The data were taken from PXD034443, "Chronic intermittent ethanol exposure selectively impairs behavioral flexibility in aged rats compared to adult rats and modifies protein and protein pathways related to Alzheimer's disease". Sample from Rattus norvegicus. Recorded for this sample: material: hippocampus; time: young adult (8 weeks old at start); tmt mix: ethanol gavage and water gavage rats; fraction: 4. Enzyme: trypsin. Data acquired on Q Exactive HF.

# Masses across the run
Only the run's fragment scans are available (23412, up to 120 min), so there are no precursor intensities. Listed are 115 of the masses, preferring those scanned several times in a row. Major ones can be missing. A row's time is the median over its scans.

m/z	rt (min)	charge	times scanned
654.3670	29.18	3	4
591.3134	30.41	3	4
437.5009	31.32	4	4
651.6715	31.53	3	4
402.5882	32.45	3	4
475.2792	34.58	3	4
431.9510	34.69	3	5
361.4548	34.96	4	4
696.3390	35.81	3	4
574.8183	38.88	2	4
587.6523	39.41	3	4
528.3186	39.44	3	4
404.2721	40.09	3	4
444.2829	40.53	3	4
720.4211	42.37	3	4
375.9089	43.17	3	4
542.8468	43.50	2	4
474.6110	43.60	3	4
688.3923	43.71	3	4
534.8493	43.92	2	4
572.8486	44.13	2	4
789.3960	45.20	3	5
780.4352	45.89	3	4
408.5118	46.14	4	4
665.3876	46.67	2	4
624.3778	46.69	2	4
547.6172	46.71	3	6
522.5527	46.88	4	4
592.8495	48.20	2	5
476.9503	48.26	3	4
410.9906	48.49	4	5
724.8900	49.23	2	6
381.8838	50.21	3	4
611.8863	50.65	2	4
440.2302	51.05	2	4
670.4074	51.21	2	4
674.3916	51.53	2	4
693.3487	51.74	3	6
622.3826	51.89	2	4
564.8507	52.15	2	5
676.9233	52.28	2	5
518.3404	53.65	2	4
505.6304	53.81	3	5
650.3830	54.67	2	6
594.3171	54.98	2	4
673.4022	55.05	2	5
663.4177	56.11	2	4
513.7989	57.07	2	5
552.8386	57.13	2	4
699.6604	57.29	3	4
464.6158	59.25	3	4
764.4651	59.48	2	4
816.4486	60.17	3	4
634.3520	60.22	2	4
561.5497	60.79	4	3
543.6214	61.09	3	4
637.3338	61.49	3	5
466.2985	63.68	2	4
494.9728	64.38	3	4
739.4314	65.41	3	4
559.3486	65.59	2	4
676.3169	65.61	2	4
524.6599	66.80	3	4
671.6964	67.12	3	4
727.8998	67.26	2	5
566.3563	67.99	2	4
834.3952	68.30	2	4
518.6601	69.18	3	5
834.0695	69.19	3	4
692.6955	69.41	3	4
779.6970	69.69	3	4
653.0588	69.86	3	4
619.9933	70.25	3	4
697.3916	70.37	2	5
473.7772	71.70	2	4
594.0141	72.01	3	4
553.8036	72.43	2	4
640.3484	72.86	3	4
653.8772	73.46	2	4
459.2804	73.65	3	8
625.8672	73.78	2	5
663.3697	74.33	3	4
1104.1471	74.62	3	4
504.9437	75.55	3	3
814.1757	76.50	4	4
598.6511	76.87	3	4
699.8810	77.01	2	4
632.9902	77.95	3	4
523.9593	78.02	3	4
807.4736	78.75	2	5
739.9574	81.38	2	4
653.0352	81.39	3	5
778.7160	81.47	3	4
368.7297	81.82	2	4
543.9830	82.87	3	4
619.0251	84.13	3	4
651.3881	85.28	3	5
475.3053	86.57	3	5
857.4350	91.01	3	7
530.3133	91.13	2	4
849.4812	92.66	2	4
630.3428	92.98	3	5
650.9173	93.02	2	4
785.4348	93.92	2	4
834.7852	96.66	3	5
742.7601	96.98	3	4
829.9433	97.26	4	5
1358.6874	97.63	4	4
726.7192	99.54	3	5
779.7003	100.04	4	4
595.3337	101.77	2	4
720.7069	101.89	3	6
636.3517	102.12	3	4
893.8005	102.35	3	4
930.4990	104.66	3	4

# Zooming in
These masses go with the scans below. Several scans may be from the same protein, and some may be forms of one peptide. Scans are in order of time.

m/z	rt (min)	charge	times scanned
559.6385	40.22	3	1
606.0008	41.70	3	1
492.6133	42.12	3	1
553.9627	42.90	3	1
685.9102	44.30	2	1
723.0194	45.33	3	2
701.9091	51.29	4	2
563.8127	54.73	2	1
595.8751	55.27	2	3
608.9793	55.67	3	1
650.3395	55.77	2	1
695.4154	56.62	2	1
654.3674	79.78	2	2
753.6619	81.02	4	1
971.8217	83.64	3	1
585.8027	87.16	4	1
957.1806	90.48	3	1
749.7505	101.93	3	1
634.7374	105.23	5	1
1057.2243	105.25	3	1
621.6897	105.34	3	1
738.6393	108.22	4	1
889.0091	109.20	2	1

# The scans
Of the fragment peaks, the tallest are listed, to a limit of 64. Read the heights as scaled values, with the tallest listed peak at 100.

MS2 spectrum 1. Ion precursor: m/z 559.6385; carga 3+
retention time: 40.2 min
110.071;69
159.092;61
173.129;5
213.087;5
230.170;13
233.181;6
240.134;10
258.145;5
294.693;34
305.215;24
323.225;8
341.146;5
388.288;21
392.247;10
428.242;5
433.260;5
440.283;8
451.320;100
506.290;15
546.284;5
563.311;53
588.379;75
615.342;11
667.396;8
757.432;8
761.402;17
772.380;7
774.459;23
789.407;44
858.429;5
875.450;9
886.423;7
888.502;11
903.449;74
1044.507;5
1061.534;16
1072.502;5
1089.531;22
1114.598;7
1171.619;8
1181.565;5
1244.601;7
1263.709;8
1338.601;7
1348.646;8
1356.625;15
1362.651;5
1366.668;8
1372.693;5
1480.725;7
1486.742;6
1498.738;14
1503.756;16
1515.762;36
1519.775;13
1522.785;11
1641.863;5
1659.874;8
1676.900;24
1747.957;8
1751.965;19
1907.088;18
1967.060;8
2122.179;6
Ion assignments:
451.320 y1
588.379 y2
294.693 y2^2
774.459 y3
888.502 y4
1114.598 y6
1171.619 y7
392.247 b1
506.290 b2
563.311 b3
789.407 b5
903.449 b6
1089.531 b7
757.432 y3-NH3
546.284 b3-NH3
772.380 b5-NH3
886.423 b6-NH3
1072.502 b7-NH3
875.450 a6
1061.534 a7
1676.900 precursor
341.146 internal PEN
110.071 Imm-H
159.092 Imm-W
305.215 cleaved tag
Sequence: [TMTpro]-SNGPENWHK[TMTpro]
Conf.: confident
From: Carbonic anhydrase 2 (Ca2, P27139)

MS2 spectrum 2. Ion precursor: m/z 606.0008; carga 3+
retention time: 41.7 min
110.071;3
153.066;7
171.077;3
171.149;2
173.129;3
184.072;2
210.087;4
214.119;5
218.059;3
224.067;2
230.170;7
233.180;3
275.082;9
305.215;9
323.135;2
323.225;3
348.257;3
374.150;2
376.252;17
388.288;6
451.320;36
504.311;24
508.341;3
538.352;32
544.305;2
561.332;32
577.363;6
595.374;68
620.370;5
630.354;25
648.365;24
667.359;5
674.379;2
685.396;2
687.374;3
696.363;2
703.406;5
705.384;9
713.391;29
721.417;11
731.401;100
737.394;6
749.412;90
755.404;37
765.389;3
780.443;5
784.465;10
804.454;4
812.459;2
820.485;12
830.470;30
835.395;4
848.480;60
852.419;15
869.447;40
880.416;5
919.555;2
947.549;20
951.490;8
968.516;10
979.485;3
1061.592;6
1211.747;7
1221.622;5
Ion assignments:
451.320 y1
538.352 y2
595.374 y3
755.404 y4
869.447 y5
968.516 y6
376.252 b1
504.311 b2
561.332 b3
648.365 b4
749.412 b5
848.480 b6
947.549 b7
1061.592 b8
1221.622 b9
577.363 y3-H2O
737.394 y4-H2O
852.419 y5-NH3
951.490 y6-NH3
544.305 b3-NH3
630.354 b4-H2O
731.401 b5-H2O
830.470 b6-H2O
348.257 a1
620.370 a4
721.417 a5
820.485 a6
919.555 a7
214.119 internal VN
218.059 internal C[Carbamidomethyl]G
275.082 internal NC[Carbamidomethyl]
374.150 internal VNC[Carbamidomethyl]
305.215 cleaved tag
Sequence: [TMTpro]-AQGSTVVNC[Carbamidomethyl]GSK[TMTpro]
Conf.: confident
From: E3 ubiquitin-protein ligase SH3RF1 (Sh3rf1, Q71F54)

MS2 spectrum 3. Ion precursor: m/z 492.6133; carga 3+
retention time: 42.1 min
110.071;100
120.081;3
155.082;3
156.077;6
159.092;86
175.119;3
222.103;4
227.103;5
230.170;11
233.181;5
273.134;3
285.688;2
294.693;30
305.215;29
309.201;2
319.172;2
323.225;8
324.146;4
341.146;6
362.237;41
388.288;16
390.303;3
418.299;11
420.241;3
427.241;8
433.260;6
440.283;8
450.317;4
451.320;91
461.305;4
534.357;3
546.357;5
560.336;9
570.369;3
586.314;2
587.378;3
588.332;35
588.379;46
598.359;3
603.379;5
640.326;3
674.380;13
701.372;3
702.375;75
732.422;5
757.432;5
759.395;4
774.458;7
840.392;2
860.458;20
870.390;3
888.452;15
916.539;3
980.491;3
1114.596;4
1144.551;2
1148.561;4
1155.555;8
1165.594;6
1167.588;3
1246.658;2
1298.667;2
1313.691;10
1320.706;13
Against scan 1, the neutral mass is about 201.08 Da lighter. The peaks in common include that scan's y1, y2, y2^2, y3 and y6. Shifted by that mass: that scan's b3 to 362.237 (b1 here), b5 to 588.332 (b3 here), b6 to 702.375 (b4 here), b7 to 888.452 (b5 here).
Ion assignments:
451.320 y1
588.379 y2
294.693 y2^2
774.458 y3
1114.596 y6
362.237 b1
588.332 b3
702.375 b4
888.452 b5
570.369 y2-H2O
757.432 y3-NH3
560.336 a3
674.380 a4
860.458 a5
227.103 internal PE
324.146 internal WH
341.146 internal PEN
110.071 Imm-H
159.092 Imm-W
305.215 cleaved tag
Sequence: [TMTpro]-GPENWHK[TMTpro]
Conf.: fairly confident
From: Carbonic anhydrase 2 (Ca2, P27139)

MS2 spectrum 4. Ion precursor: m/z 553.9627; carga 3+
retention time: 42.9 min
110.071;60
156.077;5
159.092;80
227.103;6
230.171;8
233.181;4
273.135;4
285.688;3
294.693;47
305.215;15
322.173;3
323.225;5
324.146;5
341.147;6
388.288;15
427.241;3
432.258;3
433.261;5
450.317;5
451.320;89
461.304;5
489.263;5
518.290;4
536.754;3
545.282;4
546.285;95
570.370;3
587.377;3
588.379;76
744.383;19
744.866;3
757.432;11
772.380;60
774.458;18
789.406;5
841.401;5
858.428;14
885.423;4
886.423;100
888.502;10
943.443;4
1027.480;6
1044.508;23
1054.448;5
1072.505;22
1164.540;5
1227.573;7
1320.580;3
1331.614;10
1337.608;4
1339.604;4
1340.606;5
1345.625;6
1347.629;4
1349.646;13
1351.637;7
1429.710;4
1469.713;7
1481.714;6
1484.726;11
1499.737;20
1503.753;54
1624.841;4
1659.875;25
Relative to scan 1, this peptide measures about 17.03 Da lighter. Shared peaks include that scan's y1, y2, y2^2, y3 and y4. Moved by the same mass: scan 1's b2 to 489.263, b3 to 546.285, b5 to 772.380, b6 to 886.423, b7 to 1072.505.
Ion assignments:
451.320 y1
588.379 y2
294.693 y2^2
774.458 y3
888.502 y4
489.263 b2
546.285 b3
772.380 b5
886.423 b6
1072.505 b7
570.370 y2-H2O
757.432 y3-NH3
518.290 a3
744.383 a5
858.428 a6
1044.508 a7
1659.875 precursor
227.103 internal PE
324.146 internal WH
341.147 internal PEN
110.071 Imm-H
159.092 Imm-W
305.215 cleaved tag
Sequence: [TMTpro]-SN[Ammonia-loss]GPENWHK[TMTpro]
Conf.: leaning
From: Carbonic anhydrase 2 (Ca2, P27139), if the peptide is right

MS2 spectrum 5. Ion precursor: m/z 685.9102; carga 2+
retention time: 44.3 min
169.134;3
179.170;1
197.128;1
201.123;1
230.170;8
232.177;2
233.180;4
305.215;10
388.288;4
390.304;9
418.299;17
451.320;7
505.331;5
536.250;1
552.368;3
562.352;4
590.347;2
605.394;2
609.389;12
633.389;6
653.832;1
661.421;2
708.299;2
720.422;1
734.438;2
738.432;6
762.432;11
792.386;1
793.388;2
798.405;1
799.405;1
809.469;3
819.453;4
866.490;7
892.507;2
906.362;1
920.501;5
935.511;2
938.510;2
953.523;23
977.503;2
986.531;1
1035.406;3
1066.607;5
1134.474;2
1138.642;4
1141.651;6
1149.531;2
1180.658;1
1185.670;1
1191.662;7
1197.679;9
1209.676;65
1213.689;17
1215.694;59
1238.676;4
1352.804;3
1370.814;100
Ion assignments:
451.320 y1
552.368 y2
609.389 y3
738.432 y4
809.469 y5
866.490 y6
953.523 y7
418.299 b1
505.331 b2
562.352 b3
633.389 b4
762.432 b5
819.453 b6
920.501 b7
720.422 y4-H2O
935.511 y7-H2O
390.304 a1
605.394 a4
734.438 a5
892.507 a7
1370.814 precursor
305.215 cleaved tag
Sequence: [TMTpro]-ISGAEGTK[TMTpro]
Conf.: confident
From: Endophilin-A3 (Sh3gl3, O35180)

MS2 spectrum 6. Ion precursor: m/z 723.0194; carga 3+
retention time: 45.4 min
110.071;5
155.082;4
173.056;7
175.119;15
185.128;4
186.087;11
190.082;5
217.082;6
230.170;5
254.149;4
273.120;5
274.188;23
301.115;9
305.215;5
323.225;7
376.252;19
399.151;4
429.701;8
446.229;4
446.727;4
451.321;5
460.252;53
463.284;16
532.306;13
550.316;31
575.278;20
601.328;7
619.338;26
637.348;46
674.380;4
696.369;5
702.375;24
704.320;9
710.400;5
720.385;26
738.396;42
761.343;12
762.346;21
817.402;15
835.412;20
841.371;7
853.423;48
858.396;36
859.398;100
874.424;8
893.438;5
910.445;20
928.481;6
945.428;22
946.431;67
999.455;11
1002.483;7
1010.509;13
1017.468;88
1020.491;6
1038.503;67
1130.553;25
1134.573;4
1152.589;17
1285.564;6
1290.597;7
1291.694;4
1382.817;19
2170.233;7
Ion assignments:
175.119 y1
274.188 y2
460.252 y4
575.278 y5
704.320 y6
761.343 y7
858.396 y8
429.701 y8^2
945.428 y9
376.252 b1
463.284 b2
550.316 b3
637.348 b4
738.396 b5
853.423 b6
910.445 b7
1038.503 b8
841.371 y8-NH3
532.306 b3-H2O
619.338 b4-H2O
720.385 b5-H2O
835.412 b6-H2O
1020.491 b8-H2O
710.400 a5
1010.509 a8
155.082 internal PG
173.056 internal DG
185.128 internal LA
186.087 internal GQ
217.082 internal TD
301.115 internal DGQ
399.151 internal PGEN[Deamidated]
305.215 cleaved tag
Sequence: [TMTpro]-ASSSTDGQLASPGEN[Deamidated]GEVR
Conf.: confident
From: Protein kinase C epsilon type (Prkce, Q6DUV1)

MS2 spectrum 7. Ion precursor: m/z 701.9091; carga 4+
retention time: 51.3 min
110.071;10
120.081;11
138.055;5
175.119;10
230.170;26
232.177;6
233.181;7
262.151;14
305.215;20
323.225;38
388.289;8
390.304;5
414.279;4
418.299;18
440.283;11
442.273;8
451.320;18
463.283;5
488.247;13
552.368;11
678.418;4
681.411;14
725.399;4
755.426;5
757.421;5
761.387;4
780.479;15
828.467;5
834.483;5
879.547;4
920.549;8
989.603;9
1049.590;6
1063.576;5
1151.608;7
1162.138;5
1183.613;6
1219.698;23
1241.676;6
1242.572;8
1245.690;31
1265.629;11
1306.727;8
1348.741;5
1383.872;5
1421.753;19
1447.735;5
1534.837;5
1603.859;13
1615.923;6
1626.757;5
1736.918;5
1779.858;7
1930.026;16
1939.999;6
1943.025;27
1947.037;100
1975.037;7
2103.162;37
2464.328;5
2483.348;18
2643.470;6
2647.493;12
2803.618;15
Ion assignments: no assignments
Sequence: no confident match

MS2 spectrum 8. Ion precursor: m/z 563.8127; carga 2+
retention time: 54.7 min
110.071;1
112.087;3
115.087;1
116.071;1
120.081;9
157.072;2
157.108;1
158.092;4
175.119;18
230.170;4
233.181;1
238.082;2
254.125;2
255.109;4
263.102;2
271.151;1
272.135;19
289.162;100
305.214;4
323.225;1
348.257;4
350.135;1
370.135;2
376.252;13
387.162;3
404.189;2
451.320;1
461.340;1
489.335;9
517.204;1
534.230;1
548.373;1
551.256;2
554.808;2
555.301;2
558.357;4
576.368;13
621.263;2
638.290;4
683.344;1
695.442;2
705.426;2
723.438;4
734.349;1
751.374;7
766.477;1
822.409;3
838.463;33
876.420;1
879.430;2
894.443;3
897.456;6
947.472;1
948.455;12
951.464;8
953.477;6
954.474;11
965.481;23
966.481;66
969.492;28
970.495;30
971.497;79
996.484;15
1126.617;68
Ion assignments:
175.119 y1
289.162 y2
404.189 y3
551.256 y4
638.290 y5
751.374 y6
376.252 b1
489.335 b2
576.368 b3
723.438 b4
838.463 b5
157.108 y1-H2O
158.092 y1-NH3
271.151 y2-H2O
272.135 y2-NH3
387.162 y3-NH3
534.230 y4-NH3
621.263 y5-NH3
734.349 y6-NH3
558.357 b3-H2O
705.426 b4-H2O
348.257 a1
461.340 a2
548.373 a3
695.442 a4
554.808 precursor-H2O^2
555.301 precursor-NH3^2
1126.617 precursor
350.135 internal SFD
112.087 Imm-R-NH3
120.081 Imm-F
305.214 cleaved tag
Sequence: [TMTpro]-ALSFDNR
Conf.: confident
From: Protein kinase C epsilon type (Prkce, Q6DUV1)

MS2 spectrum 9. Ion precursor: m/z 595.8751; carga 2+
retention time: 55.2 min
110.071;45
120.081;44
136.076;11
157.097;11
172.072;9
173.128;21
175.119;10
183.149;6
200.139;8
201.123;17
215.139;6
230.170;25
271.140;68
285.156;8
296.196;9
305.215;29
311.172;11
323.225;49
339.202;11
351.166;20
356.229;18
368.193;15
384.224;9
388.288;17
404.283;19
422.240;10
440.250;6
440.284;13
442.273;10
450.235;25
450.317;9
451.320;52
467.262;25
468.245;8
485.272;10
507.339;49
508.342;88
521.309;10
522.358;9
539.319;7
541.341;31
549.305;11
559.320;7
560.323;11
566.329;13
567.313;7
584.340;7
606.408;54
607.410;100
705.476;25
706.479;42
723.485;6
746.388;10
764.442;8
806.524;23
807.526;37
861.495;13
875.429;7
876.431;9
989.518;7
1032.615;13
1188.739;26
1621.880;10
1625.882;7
Ion assignments:
451.320 y1
508.342 y2
607.410 y3
706.479 y4
807.526 y5
157.097 b2
271.140 b3
384.224 b4
485.272 b5
584.340 b6
467.262 b5-H2O
468.245 b5-NH3
566.329 b6-H2O
567.313 b6-NH3
356.229 a4
285.156 internal GNL
305.215 cleaved tag
Sequence: VGNLTVVGK[TMTpro]
Conf.: confident
From: Aspartate aminotransferase, cytoplasmic (Got1, P13221)

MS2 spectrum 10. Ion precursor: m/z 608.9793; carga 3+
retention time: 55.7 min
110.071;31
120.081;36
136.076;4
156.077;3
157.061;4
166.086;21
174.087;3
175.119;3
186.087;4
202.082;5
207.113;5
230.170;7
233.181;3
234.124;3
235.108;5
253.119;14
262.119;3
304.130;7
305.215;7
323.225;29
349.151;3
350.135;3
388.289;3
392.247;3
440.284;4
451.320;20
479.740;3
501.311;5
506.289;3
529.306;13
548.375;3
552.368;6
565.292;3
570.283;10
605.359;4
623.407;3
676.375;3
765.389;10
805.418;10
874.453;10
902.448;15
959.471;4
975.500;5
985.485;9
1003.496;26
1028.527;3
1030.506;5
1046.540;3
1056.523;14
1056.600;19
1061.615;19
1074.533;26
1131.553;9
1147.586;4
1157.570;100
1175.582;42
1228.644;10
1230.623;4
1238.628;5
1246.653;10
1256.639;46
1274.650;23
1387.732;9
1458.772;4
Ion assignments:
166.086 y1
253.119 y2
506.289 b2
605.359 b3
765.389 b4
902.448 b5
1003.496 b6
1074.533 b7
1175.582 b8
1274.650 b9
1387.732 b10
1458.772 b11
235.108 y2-H2O
349.151 y3-H2O
350.135 y3-NH3
805.418 y8-NH3
985.485 b6-H2O
1056.523 b7-H2O
1157.570 b8-H2O
1256.639 b9-H2O
874.453 a5
975.500 a6
1046.540 a7
1147.586 a8
1246.653 a9
174.087 internal NS-CO
186.087 internal AN
202.082 internal NS
110.071 Imm-H
120.081 Imm-F
305.215 cleaved tag
Sequence: [TMTpro]-NSVC[Carbamidomethyl]HTATVIANSF
Conf.: confident
From: 26S proteasome non-ATPase regulatory subunit 1 (Psmd1, O88761)

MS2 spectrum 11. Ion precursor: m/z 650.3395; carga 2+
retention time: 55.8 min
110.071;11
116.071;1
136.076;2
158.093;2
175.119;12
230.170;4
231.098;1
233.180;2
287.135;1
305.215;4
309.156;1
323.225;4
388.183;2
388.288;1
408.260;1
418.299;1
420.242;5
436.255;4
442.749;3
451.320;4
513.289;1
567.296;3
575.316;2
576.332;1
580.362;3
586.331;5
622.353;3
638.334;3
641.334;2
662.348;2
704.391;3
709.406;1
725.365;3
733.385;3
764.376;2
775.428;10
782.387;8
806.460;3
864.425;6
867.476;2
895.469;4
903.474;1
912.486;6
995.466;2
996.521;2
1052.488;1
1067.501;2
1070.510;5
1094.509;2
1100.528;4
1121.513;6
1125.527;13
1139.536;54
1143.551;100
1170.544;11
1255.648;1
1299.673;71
Ion assignments:
175.119 y1
575.316 y5
662.348 y6
733.385 y7
864.425 y8
436.255 b1
567.296 b2
638.334 b3
725.365 b4
782.387 b5
895.469 b6
996.521 b7
158.093 y1-NH3
287.135 y2-NH3
388.183 y3-NH3
764.376 b5-H2O
408.260 a1
867.476 a6
641.334 precursor-H2O^2
1299.673 precursor
305.215 cleaved tag
Sequence: [TMTpro]-MMASGLTER
Conf.: fairly confident
From: ATP binding cassette subfamily F member 2 (Abcf2, A0A096MIV5)

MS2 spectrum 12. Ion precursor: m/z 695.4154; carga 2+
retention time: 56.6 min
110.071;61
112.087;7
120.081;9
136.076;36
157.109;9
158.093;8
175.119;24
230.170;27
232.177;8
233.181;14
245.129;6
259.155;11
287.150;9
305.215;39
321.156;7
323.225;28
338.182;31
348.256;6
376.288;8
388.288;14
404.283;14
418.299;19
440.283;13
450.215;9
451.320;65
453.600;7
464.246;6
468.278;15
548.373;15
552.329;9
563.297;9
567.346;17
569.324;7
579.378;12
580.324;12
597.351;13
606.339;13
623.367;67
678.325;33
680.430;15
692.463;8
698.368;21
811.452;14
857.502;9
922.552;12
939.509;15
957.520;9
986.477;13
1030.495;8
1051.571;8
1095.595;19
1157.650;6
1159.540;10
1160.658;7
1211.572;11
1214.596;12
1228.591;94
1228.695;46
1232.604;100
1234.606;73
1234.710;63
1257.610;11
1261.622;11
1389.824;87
Ion assignments:
451.320 y1
623.367 y3
922.552 y6
468.278 b1
569.324 b2
939.509 b6
606.339 y3-NH3
440.283 a1
1389.824 precursor
136.076 Imm-Y
305.215 cleaved tag
Sequence: [TMTpro]-YTVVDGK[TMTpro]
Conf.: leaning
From: Enzymatic glycosylation-regulating gene protein (Gcnt1, A0A8I5ZR94), if the peptide is right

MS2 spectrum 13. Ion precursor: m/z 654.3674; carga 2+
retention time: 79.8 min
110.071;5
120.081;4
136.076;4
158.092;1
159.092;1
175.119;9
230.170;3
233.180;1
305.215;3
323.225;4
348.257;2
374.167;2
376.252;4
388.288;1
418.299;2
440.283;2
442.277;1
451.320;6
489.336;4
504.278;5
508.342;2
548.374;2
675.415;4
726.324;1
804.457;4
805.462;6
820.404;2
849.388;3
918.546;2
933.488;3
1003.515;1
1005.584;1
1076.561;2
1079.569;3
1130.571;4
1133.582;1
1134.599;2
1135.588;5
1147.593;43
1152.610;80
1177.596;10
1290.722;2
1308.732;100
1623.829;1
Ion assignments:
175.119 y1
504.278 y4
376.252 b1
489.336 b2
675.415 b3
804.457 b4
158.092 y1-NH3
374.167 y3-NH3
348.257 a1
159.092 Imm-W
305.215 cleaved tag
Sequence: [TMTpro]-ALWELSER
Conf.: fairly confident
From: WW domain-containing oxidoreductase (AABR07043897.1, A0ABK0LQK5)

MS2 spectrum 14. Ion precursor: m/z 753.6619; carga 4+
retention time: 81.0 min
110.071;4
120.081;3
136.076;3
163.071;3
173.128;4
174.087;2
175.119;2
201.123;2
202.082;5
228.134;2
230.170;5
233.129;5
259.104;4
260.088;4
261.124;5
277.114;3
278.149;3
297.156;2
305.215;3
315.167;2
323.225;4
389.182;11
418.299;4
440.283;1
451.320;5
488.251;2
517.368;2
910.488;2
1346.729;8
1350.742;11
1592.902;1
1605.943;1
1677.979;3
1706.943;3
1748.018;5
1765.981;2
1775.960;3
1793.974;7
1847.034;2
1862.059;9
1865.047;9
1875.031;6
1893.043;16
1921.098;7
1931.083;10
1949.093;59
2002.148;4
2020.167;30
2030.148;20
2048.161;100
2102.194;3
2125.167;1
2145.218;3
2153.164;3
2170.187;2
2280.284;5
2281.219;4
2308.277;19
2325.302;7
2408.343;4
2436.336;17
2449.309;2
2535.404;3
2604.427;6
Ion assignments: no assignments
Sequence: none found

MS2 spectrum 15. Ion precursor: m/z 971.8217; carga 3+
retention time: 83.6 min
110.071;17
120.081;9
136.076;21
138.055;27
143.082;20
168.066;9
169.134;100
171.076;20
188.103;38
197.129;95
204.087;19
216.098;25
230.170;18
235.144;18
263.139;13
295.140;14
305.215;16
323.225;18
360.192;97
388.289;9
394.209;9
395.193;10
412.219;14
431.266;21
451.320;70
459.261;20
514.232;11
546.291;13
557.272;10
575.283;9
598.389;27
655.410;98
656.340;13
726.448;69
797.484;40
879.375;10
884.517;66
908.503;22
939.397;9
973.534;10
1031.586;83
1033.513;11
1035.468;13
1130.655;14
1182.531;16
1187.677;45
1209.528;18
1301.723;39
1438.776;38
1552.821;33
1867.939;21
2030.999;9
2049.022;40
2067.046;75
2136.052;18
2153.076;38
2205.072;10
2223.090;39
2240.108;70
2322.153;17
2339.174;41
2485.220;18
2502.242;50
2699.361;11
Ion assignments:
451.320 y1
598.389 y2
655.410 y3
726.448 y4
797.484 y5
884.517 y6
1031.586 y7
1130.655 y8
1187.677 y9
1301.723 y10
1438.776 y11
1552.821 y12
1867.939 y14
2153.076 y17
2240.108 y18
2339.174 y19
2502.242 y20
216.098 b2
412.219 b4
575.283 b5
2049.022 y16-NH3
2136.052 y17-NH3
2223.090 y18-NH3
2322.153 y19-NH3
2485.220 y20-NH3
295.140 b3-H2O
394.209 b4-H2O
395.193 b4-NH3
557.272 b5-H2O
656.340 b6-H2O
188.103 a2
143.082 internal AA
169.134 internal PV-CO
197.129 internal PV
235.144 internal VY-CO
263.139 internal VY
360.192 internal PVY
459.261 internal PVYV
514.232 internal PTWE
546.291 internal PVYVS
110.071 Imm-H
120.081 Imm-F
136.076 Imm-Y
305.215 cleaved tag
Sequence: NTPVYVSSPTWENHNGVFSAAGFK[TMTpro]
Conf.: confident
From: Aspartate aminotransferase, cytoplasmic (Got1, P13221)

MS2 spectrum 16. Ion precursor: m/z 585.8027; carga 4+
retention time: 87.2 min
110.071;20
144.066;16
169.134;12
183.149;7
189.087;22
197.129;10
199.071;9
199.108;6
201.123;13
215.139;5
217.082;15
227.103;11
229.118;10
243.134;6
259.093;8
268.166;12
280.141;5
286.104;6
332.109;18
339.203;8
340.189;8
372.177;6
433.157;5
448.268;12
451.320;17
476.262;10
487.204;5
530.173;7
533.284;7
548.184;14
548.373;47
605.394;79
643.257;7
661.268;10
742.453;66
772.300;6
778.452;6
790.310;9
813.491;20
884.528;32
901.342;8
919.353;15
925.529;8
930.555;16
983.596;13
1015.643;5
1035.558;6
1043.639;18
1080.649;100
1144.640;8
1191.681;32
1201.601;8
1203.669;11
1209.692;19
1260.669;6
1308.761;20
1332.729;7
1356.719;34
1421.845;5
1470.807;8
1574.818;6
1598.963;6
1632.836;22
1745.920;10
Ion assignments:
451.320 y1
548.373 y2
605.394 y3
742.453 y4
813.491 y5
884.528 y6
983.596 y7
1080.649 y8
1209.692 y9
1308.761 y10
1421.845 y11
217.082 b2
433.157 b4
548.184 b5
661.268 b6
790.310 b7
919.353 b8
1191.681 y9-H2O
199.071 b2-H2O
286.104 b3-H2O
530.173 b5-H2O
643.257 b6-H2O
772.300 b7-H2O
901.342 b8-H2O
189.087 a2
169.134 internal PV-CO
197.129 internal PV
199.108 internal EP-CO
201.123 internal DI-CO
215.139 internal IE-CO
227.103 internal EP
229.118 internal DI
243.134 internal IE
259.093 internal EE
268.166 internal PVA
280.141 internal AAH
332.109 internal SED
339.203 internal PVAA
372.177 internal IEE
476.262 internal PVAAH
487.204 internal EDIE
533.284 internal PVAAHG
110.071 Imm-H
Sequence: DTSEDIEELVEPVAAHGPK[TMTpro]
Conf.: confident
From: 26S proteasome non-ATPase regulatory subunit 1 (Psmd1, O88761)

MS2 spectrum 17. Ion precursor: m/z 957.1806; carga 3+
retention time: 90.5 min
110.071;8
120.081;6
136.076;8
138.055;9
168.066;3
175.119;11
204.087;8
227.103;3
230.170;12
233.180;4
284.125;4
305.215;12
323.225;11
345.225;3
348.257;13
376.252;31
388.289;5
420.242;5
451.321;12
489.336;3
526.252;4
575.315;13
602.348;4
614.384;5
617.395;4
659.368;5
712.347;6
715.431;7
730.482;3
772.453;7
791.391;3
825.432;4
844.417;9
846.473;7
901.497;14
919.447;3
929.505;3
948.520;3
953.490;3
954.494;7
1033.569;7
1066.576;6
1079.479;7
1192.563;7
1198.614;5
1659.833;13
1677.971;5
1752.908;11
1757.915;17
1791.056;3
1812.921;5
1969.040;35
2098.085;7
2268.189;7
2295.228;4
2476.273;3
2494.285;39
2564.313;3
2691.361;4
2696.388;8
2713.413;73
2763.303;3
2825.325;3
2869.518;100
Ion assignments: no assignments
Sequence: no reliable match
Several fragments fit a peptide of similar m/z: [TMTpro]-DYELQLMTYK[TMTpro] [z=2] - y1 451.321, y2 614.384, b3 712.347, y3 715.431, b4 825.432, y4 846.473, b5 953.490, b6 1066.576

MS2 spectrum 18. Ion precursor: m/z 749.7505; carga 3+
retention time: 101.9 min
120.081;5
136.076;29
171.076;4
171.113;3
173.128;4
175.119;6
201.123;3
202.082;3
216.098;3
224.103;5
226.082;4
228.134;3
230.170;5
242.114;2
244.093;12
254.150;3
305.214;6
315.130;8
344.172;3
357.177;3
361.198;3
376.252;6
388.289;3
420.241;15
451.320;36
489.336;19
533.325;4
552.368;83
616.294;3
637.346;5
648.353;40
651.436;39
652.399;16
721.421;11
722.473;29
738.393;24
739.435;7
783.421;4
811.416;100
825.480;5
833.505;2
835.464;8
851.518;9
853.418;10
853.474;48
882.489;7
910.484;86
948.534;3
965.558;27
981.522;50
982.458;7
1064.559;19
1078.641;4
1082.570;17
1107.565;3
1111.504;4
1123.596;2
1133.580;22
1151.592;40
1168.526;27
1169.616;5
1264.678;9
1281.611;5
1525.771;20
Ion assignments:
451.320 y1
552.368 y2
651.436 y3
722.473 y4
851.518 y5
965.558 y6
1078.641 y7
420.241 b1
533.325 b2
648.353 b3
811.416 b4
910.484 b5
981.522 b6
1082.570 b7
1525.771 b11
833.505 y5-H2O
948.534 y6-NH3
1064.559 b7-H2O
1151.592 b8-H2O
1264.678 b9-H2O
783.421 a4
882.489 a5
171.113 internal VA
173.128 internal SI-CO
201.123 internal SI
216.098 internal NE-CO
226.082 internal NE-H2O
228.134 internal IN
244.093 internal NE
315.130 internal NEA
357.177 internal INE
136.076 Imm-Y
305.214 cleaved tag
Sequence: [TMTpro]-N[Deamidated]LDYVATSINEAVTK[TMTpro]
Conf.: confident
From: Aspartate aminotransferase, cytoplasmic (Got1, P13221)

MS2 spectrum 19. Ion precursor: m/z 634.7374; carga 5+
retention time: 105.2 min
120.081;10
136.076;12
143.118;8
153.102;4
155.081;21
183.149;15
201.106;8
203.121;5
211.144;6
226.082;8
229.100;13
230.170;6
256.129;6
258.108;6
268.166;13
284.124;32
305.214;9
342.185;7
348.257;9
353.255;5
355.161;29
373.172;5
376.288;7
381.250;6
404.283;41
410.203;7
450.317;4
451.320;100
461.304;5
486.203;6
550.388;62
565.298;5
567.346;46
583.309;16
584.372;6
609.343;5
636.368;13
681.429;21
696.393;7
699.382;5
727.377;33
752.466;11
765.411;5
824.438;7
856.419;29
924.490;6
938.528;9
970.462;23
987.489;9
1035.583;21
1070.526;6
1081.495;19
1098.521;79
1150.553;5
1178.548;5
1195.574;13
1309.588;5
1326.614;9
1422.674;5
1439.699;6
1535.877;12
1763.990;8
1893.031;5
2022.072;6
Ion assignments:
451.320 y1
550.388 y2
681.429 y3
752.466 y4
938.528 y6
1035.583 y7
404.283 b1
567.346 b2
727.377 b3
856.419 b4
970.462 b5
1098.521 b6
1195.574 b7
1326.614 b8
1439.699 b9
1081.495 b6-NH3
1178.548 b7-NH3
1309.588 b8-NH3
1422.674 b9-NH3
376.288 a1
699.382 a3
1070.526 a6
155.081 internal PG
183.149 internal LP-CO
201.106 internal PM-CO
211.144 internal LP
229.100 internal PM
258.108 internal GEA
268.166 internal PIG
284.124 internal PGE
342.185 internal PML
355.161 internal PGEA
373.172 internal GLSD
381.250 internal LPIG
486.203 internal PGEAM
583.309 internal PIGLSD
609.343 internal PMLPIG
136.076 Imm-Y
305.214 cleaved tag
Sequence: [TMTpro]-VYC[Carbamidomethyl]ENQPMLPIGLSDIPGEAMVK[TMTpro]
Conf.: confident
From: Casein kinase II subunit beta (Csnk2b, P67874)

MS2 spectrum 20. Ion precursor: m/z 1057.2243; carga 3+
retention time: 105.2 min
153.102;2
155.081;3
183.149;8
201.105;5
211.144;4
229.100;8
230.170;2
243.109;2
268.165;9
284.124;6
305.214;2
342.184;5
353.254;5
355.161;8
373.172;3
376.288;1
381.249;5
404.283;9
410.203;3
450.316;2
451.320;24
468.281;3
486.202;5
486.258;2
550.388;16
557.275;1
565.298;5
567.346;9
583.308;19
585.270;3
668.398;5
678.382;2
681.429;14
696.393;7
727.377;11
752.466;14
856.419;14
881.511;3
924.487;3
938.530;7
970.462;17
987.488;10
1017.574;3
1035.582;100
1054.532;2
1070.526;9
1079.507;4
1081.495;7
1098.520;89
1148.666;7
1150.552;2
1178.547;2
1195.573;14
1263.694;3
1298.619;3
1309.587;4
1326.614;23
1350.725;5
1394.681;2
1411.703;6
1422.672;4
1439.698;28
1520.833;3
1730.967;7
Same neutral mass as scan 19, at another charge and at about the same time. Recurring here: scan 19's b8, b9, y1, y2, y3, y4, y6 and y7.
Ion assignments:
451.320 y1
550.388 y2
681.429 y3
752.466 y4
881.511 y5
938.530 y6
1035.582 y7
1148.666 y8
1263.694 y9
1350.725 y10
1520.833 y12
1730.967 y14
404.283 b1
567.346 b2
727.377 b3
856.419 b4
970.462 b5
1098.520 b6
1195.573 b7
1326.614 b8
1439.698 b9
1017.574 y7-H2O
1081.495 b6-NH3
1178.547 b7-NH3
1309.587 b8-NH3
1422.672 b9-NH3
376.288 a1
1070.526 a6
1298.619 a8
1411.703 a9
155.081 internal PG
183.149 internal LP-CO
201.105 internal PM-CO
211.144 internal LP
229.100 internal PM
243.109 internal NQ
268.165 internal PIG
284.124 internal PGE
342.184 internal PML
355.161 internal PGEA
373.172 internal GLSD
381.249 internal LPIG
468.281 internal PIGLS
486.202 internal PGEAM
583.308 internal PIGLSD
585.270 internal PGEAMV
305.214 cleaved tag
Sequence: [TMTpro]-VYC[Carbamidomethyl]ENQPMLPIGLSDIPGEAMVK[TMTpro]
Conf.: confident
From: Casein kinase II subunit beta (Csnk2b, P67874)

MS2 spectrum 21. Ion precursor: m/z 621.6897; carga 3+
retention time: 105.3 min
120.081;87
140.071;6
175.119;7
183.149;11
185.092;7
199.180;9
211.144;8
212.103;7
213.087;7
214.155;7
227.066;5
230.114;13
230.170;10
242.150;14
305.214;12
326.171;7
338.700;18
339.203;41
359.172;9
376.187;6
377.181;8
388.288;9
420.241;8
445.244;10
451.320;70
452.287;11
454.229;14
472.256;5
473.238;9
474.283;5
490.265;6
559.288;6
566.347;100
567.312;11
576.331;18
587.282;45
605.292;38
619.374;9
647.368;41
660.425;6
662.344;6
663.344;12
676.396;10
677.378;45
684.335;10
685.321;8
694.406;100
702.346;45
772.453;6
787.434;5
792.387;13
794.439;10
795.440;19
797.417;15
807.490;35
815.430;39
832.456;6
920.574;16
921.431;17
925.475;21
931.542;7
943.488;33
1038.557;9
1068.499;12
Ion assignments:
451.320 y1
566.347 y2
694.406 y3
807.490 y4
920.574 y5
230.114 b2
377.181 b3
490.265 b4
605.292 b5
702.346 b6
815.430 b7
943.488 b8
676.396 y3-H2O
677.378 y3-NH3
338.700 y3-H2O^2
212.103 b2-H2O
213.087 b2-NH3
359.172 b3-H2O
472.256 b4-H2O
473.238 b4-NH3
587.282 b5-H2O
684.335 b6-H2O
685.321 b6-NH3
797.417 b7-H2O
925.475 b8-H2O
1038.557 b9-H2O
787.434 a7
183.149 internal PL-CO
211.144 internal PL
214.155 internal LQ-CO
242.150 internal LQ
326.171 internal IDP
339.203 internal PLQ
376.187 internal FID
452.287 internal PLQL
454.229 internal DPLQ
120.081 Imm-F
305.214 cleaved tag
Sequence: QTFIDPLQLLQDK[TMTpro]
Conf.: confident
From: Endophilin-A3 (Sh3gl3, O35180)

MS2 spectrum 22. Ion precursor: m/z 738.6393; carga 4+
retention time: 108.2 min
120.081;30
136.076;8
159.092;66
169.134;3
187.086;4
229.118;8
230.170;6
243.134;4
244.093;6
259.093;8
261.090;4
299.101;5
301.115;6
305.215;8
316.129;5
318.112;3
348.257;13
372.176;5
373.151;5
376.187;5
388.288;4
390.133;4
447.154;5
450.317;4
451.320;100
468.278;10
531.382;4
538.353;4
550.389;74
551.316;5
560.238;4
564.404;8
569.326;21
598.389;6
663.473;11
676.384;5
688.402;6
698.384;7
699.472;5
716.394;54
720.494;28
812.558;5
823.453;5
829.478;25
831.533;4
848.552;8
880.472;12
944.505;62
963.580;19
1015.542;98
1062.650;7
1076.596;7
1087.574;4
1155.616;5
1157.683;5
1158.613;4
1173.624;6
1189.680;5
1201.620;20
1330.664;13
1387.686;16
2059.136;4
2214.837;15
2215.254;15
Ion assignments:
451.320 y1
550.389 y2
663.473 y3
720.494 y4
848.552 y5
963.580 y6
1062.650 y7
468.278 b1
569.326 b2
716.394 b3
829.478 b4
944.505 b5
1015.542 b6
1201.620 b7
1330.664 b8
1387.686 b9
831.533 y5-NH3
551.316 b2-H2O
698.384 b3-H2O
688.402 a3
1173.624 a7
229.118 internal LD
243.134 internal EL
244.093 internal DQ
259.093 internal EE
261.090 internal ME
301.115 internal DQG
316.129 internal WE
318.112 internal EGM
372.176 internal EEL
373.151 internal DAW
376.187 internal FLD
390.133 internal MEE
447.154 internal EGME
120.081 Imm-F
136.076 Imm-Y
159.092 Imm-W
305.215 cleaved tag
Sequence: [TMTpro]-YTFLDAWEGMEELVDQGLVK[TMTpro]
Conf.: confident
From: aldose reductase (rCG_27939, A6IEL9)

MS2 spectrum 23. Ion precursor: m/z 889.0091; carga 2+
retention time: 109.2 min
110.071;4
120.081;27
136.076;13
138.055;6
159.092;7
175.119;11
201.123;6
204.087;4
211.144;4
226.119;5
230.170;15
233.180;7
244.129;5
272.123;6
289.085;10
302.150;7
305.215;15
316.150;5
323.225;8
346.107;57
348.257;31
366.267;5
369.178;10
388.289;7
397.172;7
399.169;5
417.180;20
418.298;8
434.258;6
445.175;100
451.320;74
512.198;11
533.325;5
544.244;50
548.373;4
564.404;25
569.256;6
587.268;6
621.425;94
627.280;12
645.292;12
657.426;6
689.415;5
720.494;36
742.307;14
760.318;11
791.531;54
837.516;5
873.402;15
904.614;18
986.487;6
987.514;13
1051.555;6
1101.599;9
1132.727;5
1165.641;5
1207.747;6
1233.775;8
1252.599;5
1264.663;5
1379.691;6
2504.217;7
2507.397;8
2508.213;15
Ion assignments:
451.320 y1
564.404 y2
621.425 y3
720.494 y4
791.531 y5
904.614 y6
1132.727 y8
1233.775 y9
289.085 b2
346.107 b3
445.175 b4
544.244 b5
645.292 b6
760.318 b7
873.402 b8
986.487 b9
627.280 b6-H2O
742.307 b7-H2O
417.180 a4
201.123 internal VT
272.123 internal DGV
316.150 internal VTD
305.215 cleaved tag
Sequence: [Acetyl]-MDGVVTDLIAVGLK[TMTpro]
Conf.: confident
From: Polypyrimidine tract-binding protein 3 (Rod1, A6KDW5)

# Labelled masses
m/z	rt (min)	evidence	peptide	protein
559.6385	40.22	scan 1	[TMTpro]-SNGPENWHK[TMTpro]	Ca2
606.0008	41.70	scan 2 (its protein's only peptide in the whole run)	[TMTpro]-AQGSTVVNC[Carbamidomethyl]GSK[TMTpro]	Sh3rf1 (rests on one peptide)
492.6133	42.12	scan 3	[TMTpro]-GPENWHK[TMTpro]	Ca2
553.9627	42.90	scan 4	[TMTpro]-SN[Ammonia-loss]GPENWHK[TMTpro] (uncertain)	Ca2, if the peptide is right
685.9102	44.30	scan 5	[TMTpro]-ISGAEGTK[TMTpro]	Sh3gl3
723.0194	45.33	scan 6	[TMTpro]-ASSSTDGQLASPGEN[Deamidated]GEVR	Prkce
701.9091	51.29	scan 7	unknown	-
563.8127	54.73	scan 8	[TMTpro]-ALSFDNR	Prkce
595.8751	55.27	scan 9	VGNLTVVGK[TMTpro]	Got1
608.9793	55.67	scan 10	[TMTpro]-NSVC[Carbamidomethyl]HTATVIANSF	Psmd1
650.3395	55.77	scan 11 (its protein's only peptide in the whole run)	[TMTpro]-MMASGLTER	Abcf2 (rests on one peptide)
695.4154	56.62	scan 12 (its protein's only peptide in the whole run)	[TMTpro]-YTVVDGK[TMTpro] (uncertain)	Gcnt1, if the peptide is right (rests on one peptide)
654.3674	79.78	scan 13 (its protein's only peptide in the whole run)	[TMTpro]-ALWELSER	WW domain-containing oxidoreductase (A0ABK0LQK5) (rests on one peptide)
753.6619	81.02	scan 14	unknown	-
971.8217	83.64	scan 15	NTPVYVSSPTWENHNGVFSAAGFK[TMTpro]	Got1
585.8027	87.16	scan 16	DTSEDIEELVEPVAAHGPK[TMTpro]	Psmd1
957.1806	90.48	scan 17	unknown	-
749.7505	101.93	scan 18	[TMTpro]-N[Deamidated]LDYVATSINEAVTK[TMTpro]	Got1
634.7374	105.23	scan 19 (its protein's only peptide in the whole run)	[TMTpro]-VYC[Carbamidomethyl]ENQPMLPIGLSDIPGEAMVK[TMTpro]	Csnk2b (rests on one peptide)
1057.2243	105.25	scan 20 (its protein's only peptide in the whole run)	[TMTpro]-VYC[Carbamidomethyl]ENQPMLPIGLSDIPGEAMVK[TMTpro]	Csnk2b (rests on one peptide)
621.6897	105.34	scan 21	QTFIDPLQLLQDK[TMTpro]	Sh3gl3
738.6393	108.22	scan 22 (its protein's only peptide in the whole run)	[TMTpro]-YTFLDAWEGMEELVDQGLVK[TMTpro]	aldose reductase (A6IEL9) (rests on one peptide)
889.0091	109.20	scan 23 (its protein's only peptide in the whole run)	[Acetyl]-MDGVVTDLIAVGLK[TMTpro]	Rod1 (rests on one peptide)

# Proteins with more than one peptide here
- Scans 1 and 3: 2 peptides of Carbonic anhydrase 2 (Ca2, P27139). These scans cover residues 10-18 of its 260 residues. Scan 4 may belong here too.
- Scans 5 and 21: 2 peptides of Endophilin-A3 (Sh3gl3, O35180). These scans cover residues 21-28 and 137-149 of its 347 residues.
- Scans 6 and 8: 2 peptides of Protein kinase C epsilon type (Prkce, Q6DUV1). These scans cover residues 366-372 and 378-396 of its 737 residues.
- Scans 9, 15 and 18: 3 peptides of Aspartate aminotransferase, cytoplasmic (Got1, P13221). These scans cover residues 131-154, 268-276 and 397-411 of its 413 residues.
- Scans 10 and 16: 2 peptides of 26S proteasome non-ATPase regulatory subunit 1 (Psmd1, O88761). These scans cover residues 362-375 and 916-934 of its 953 residues.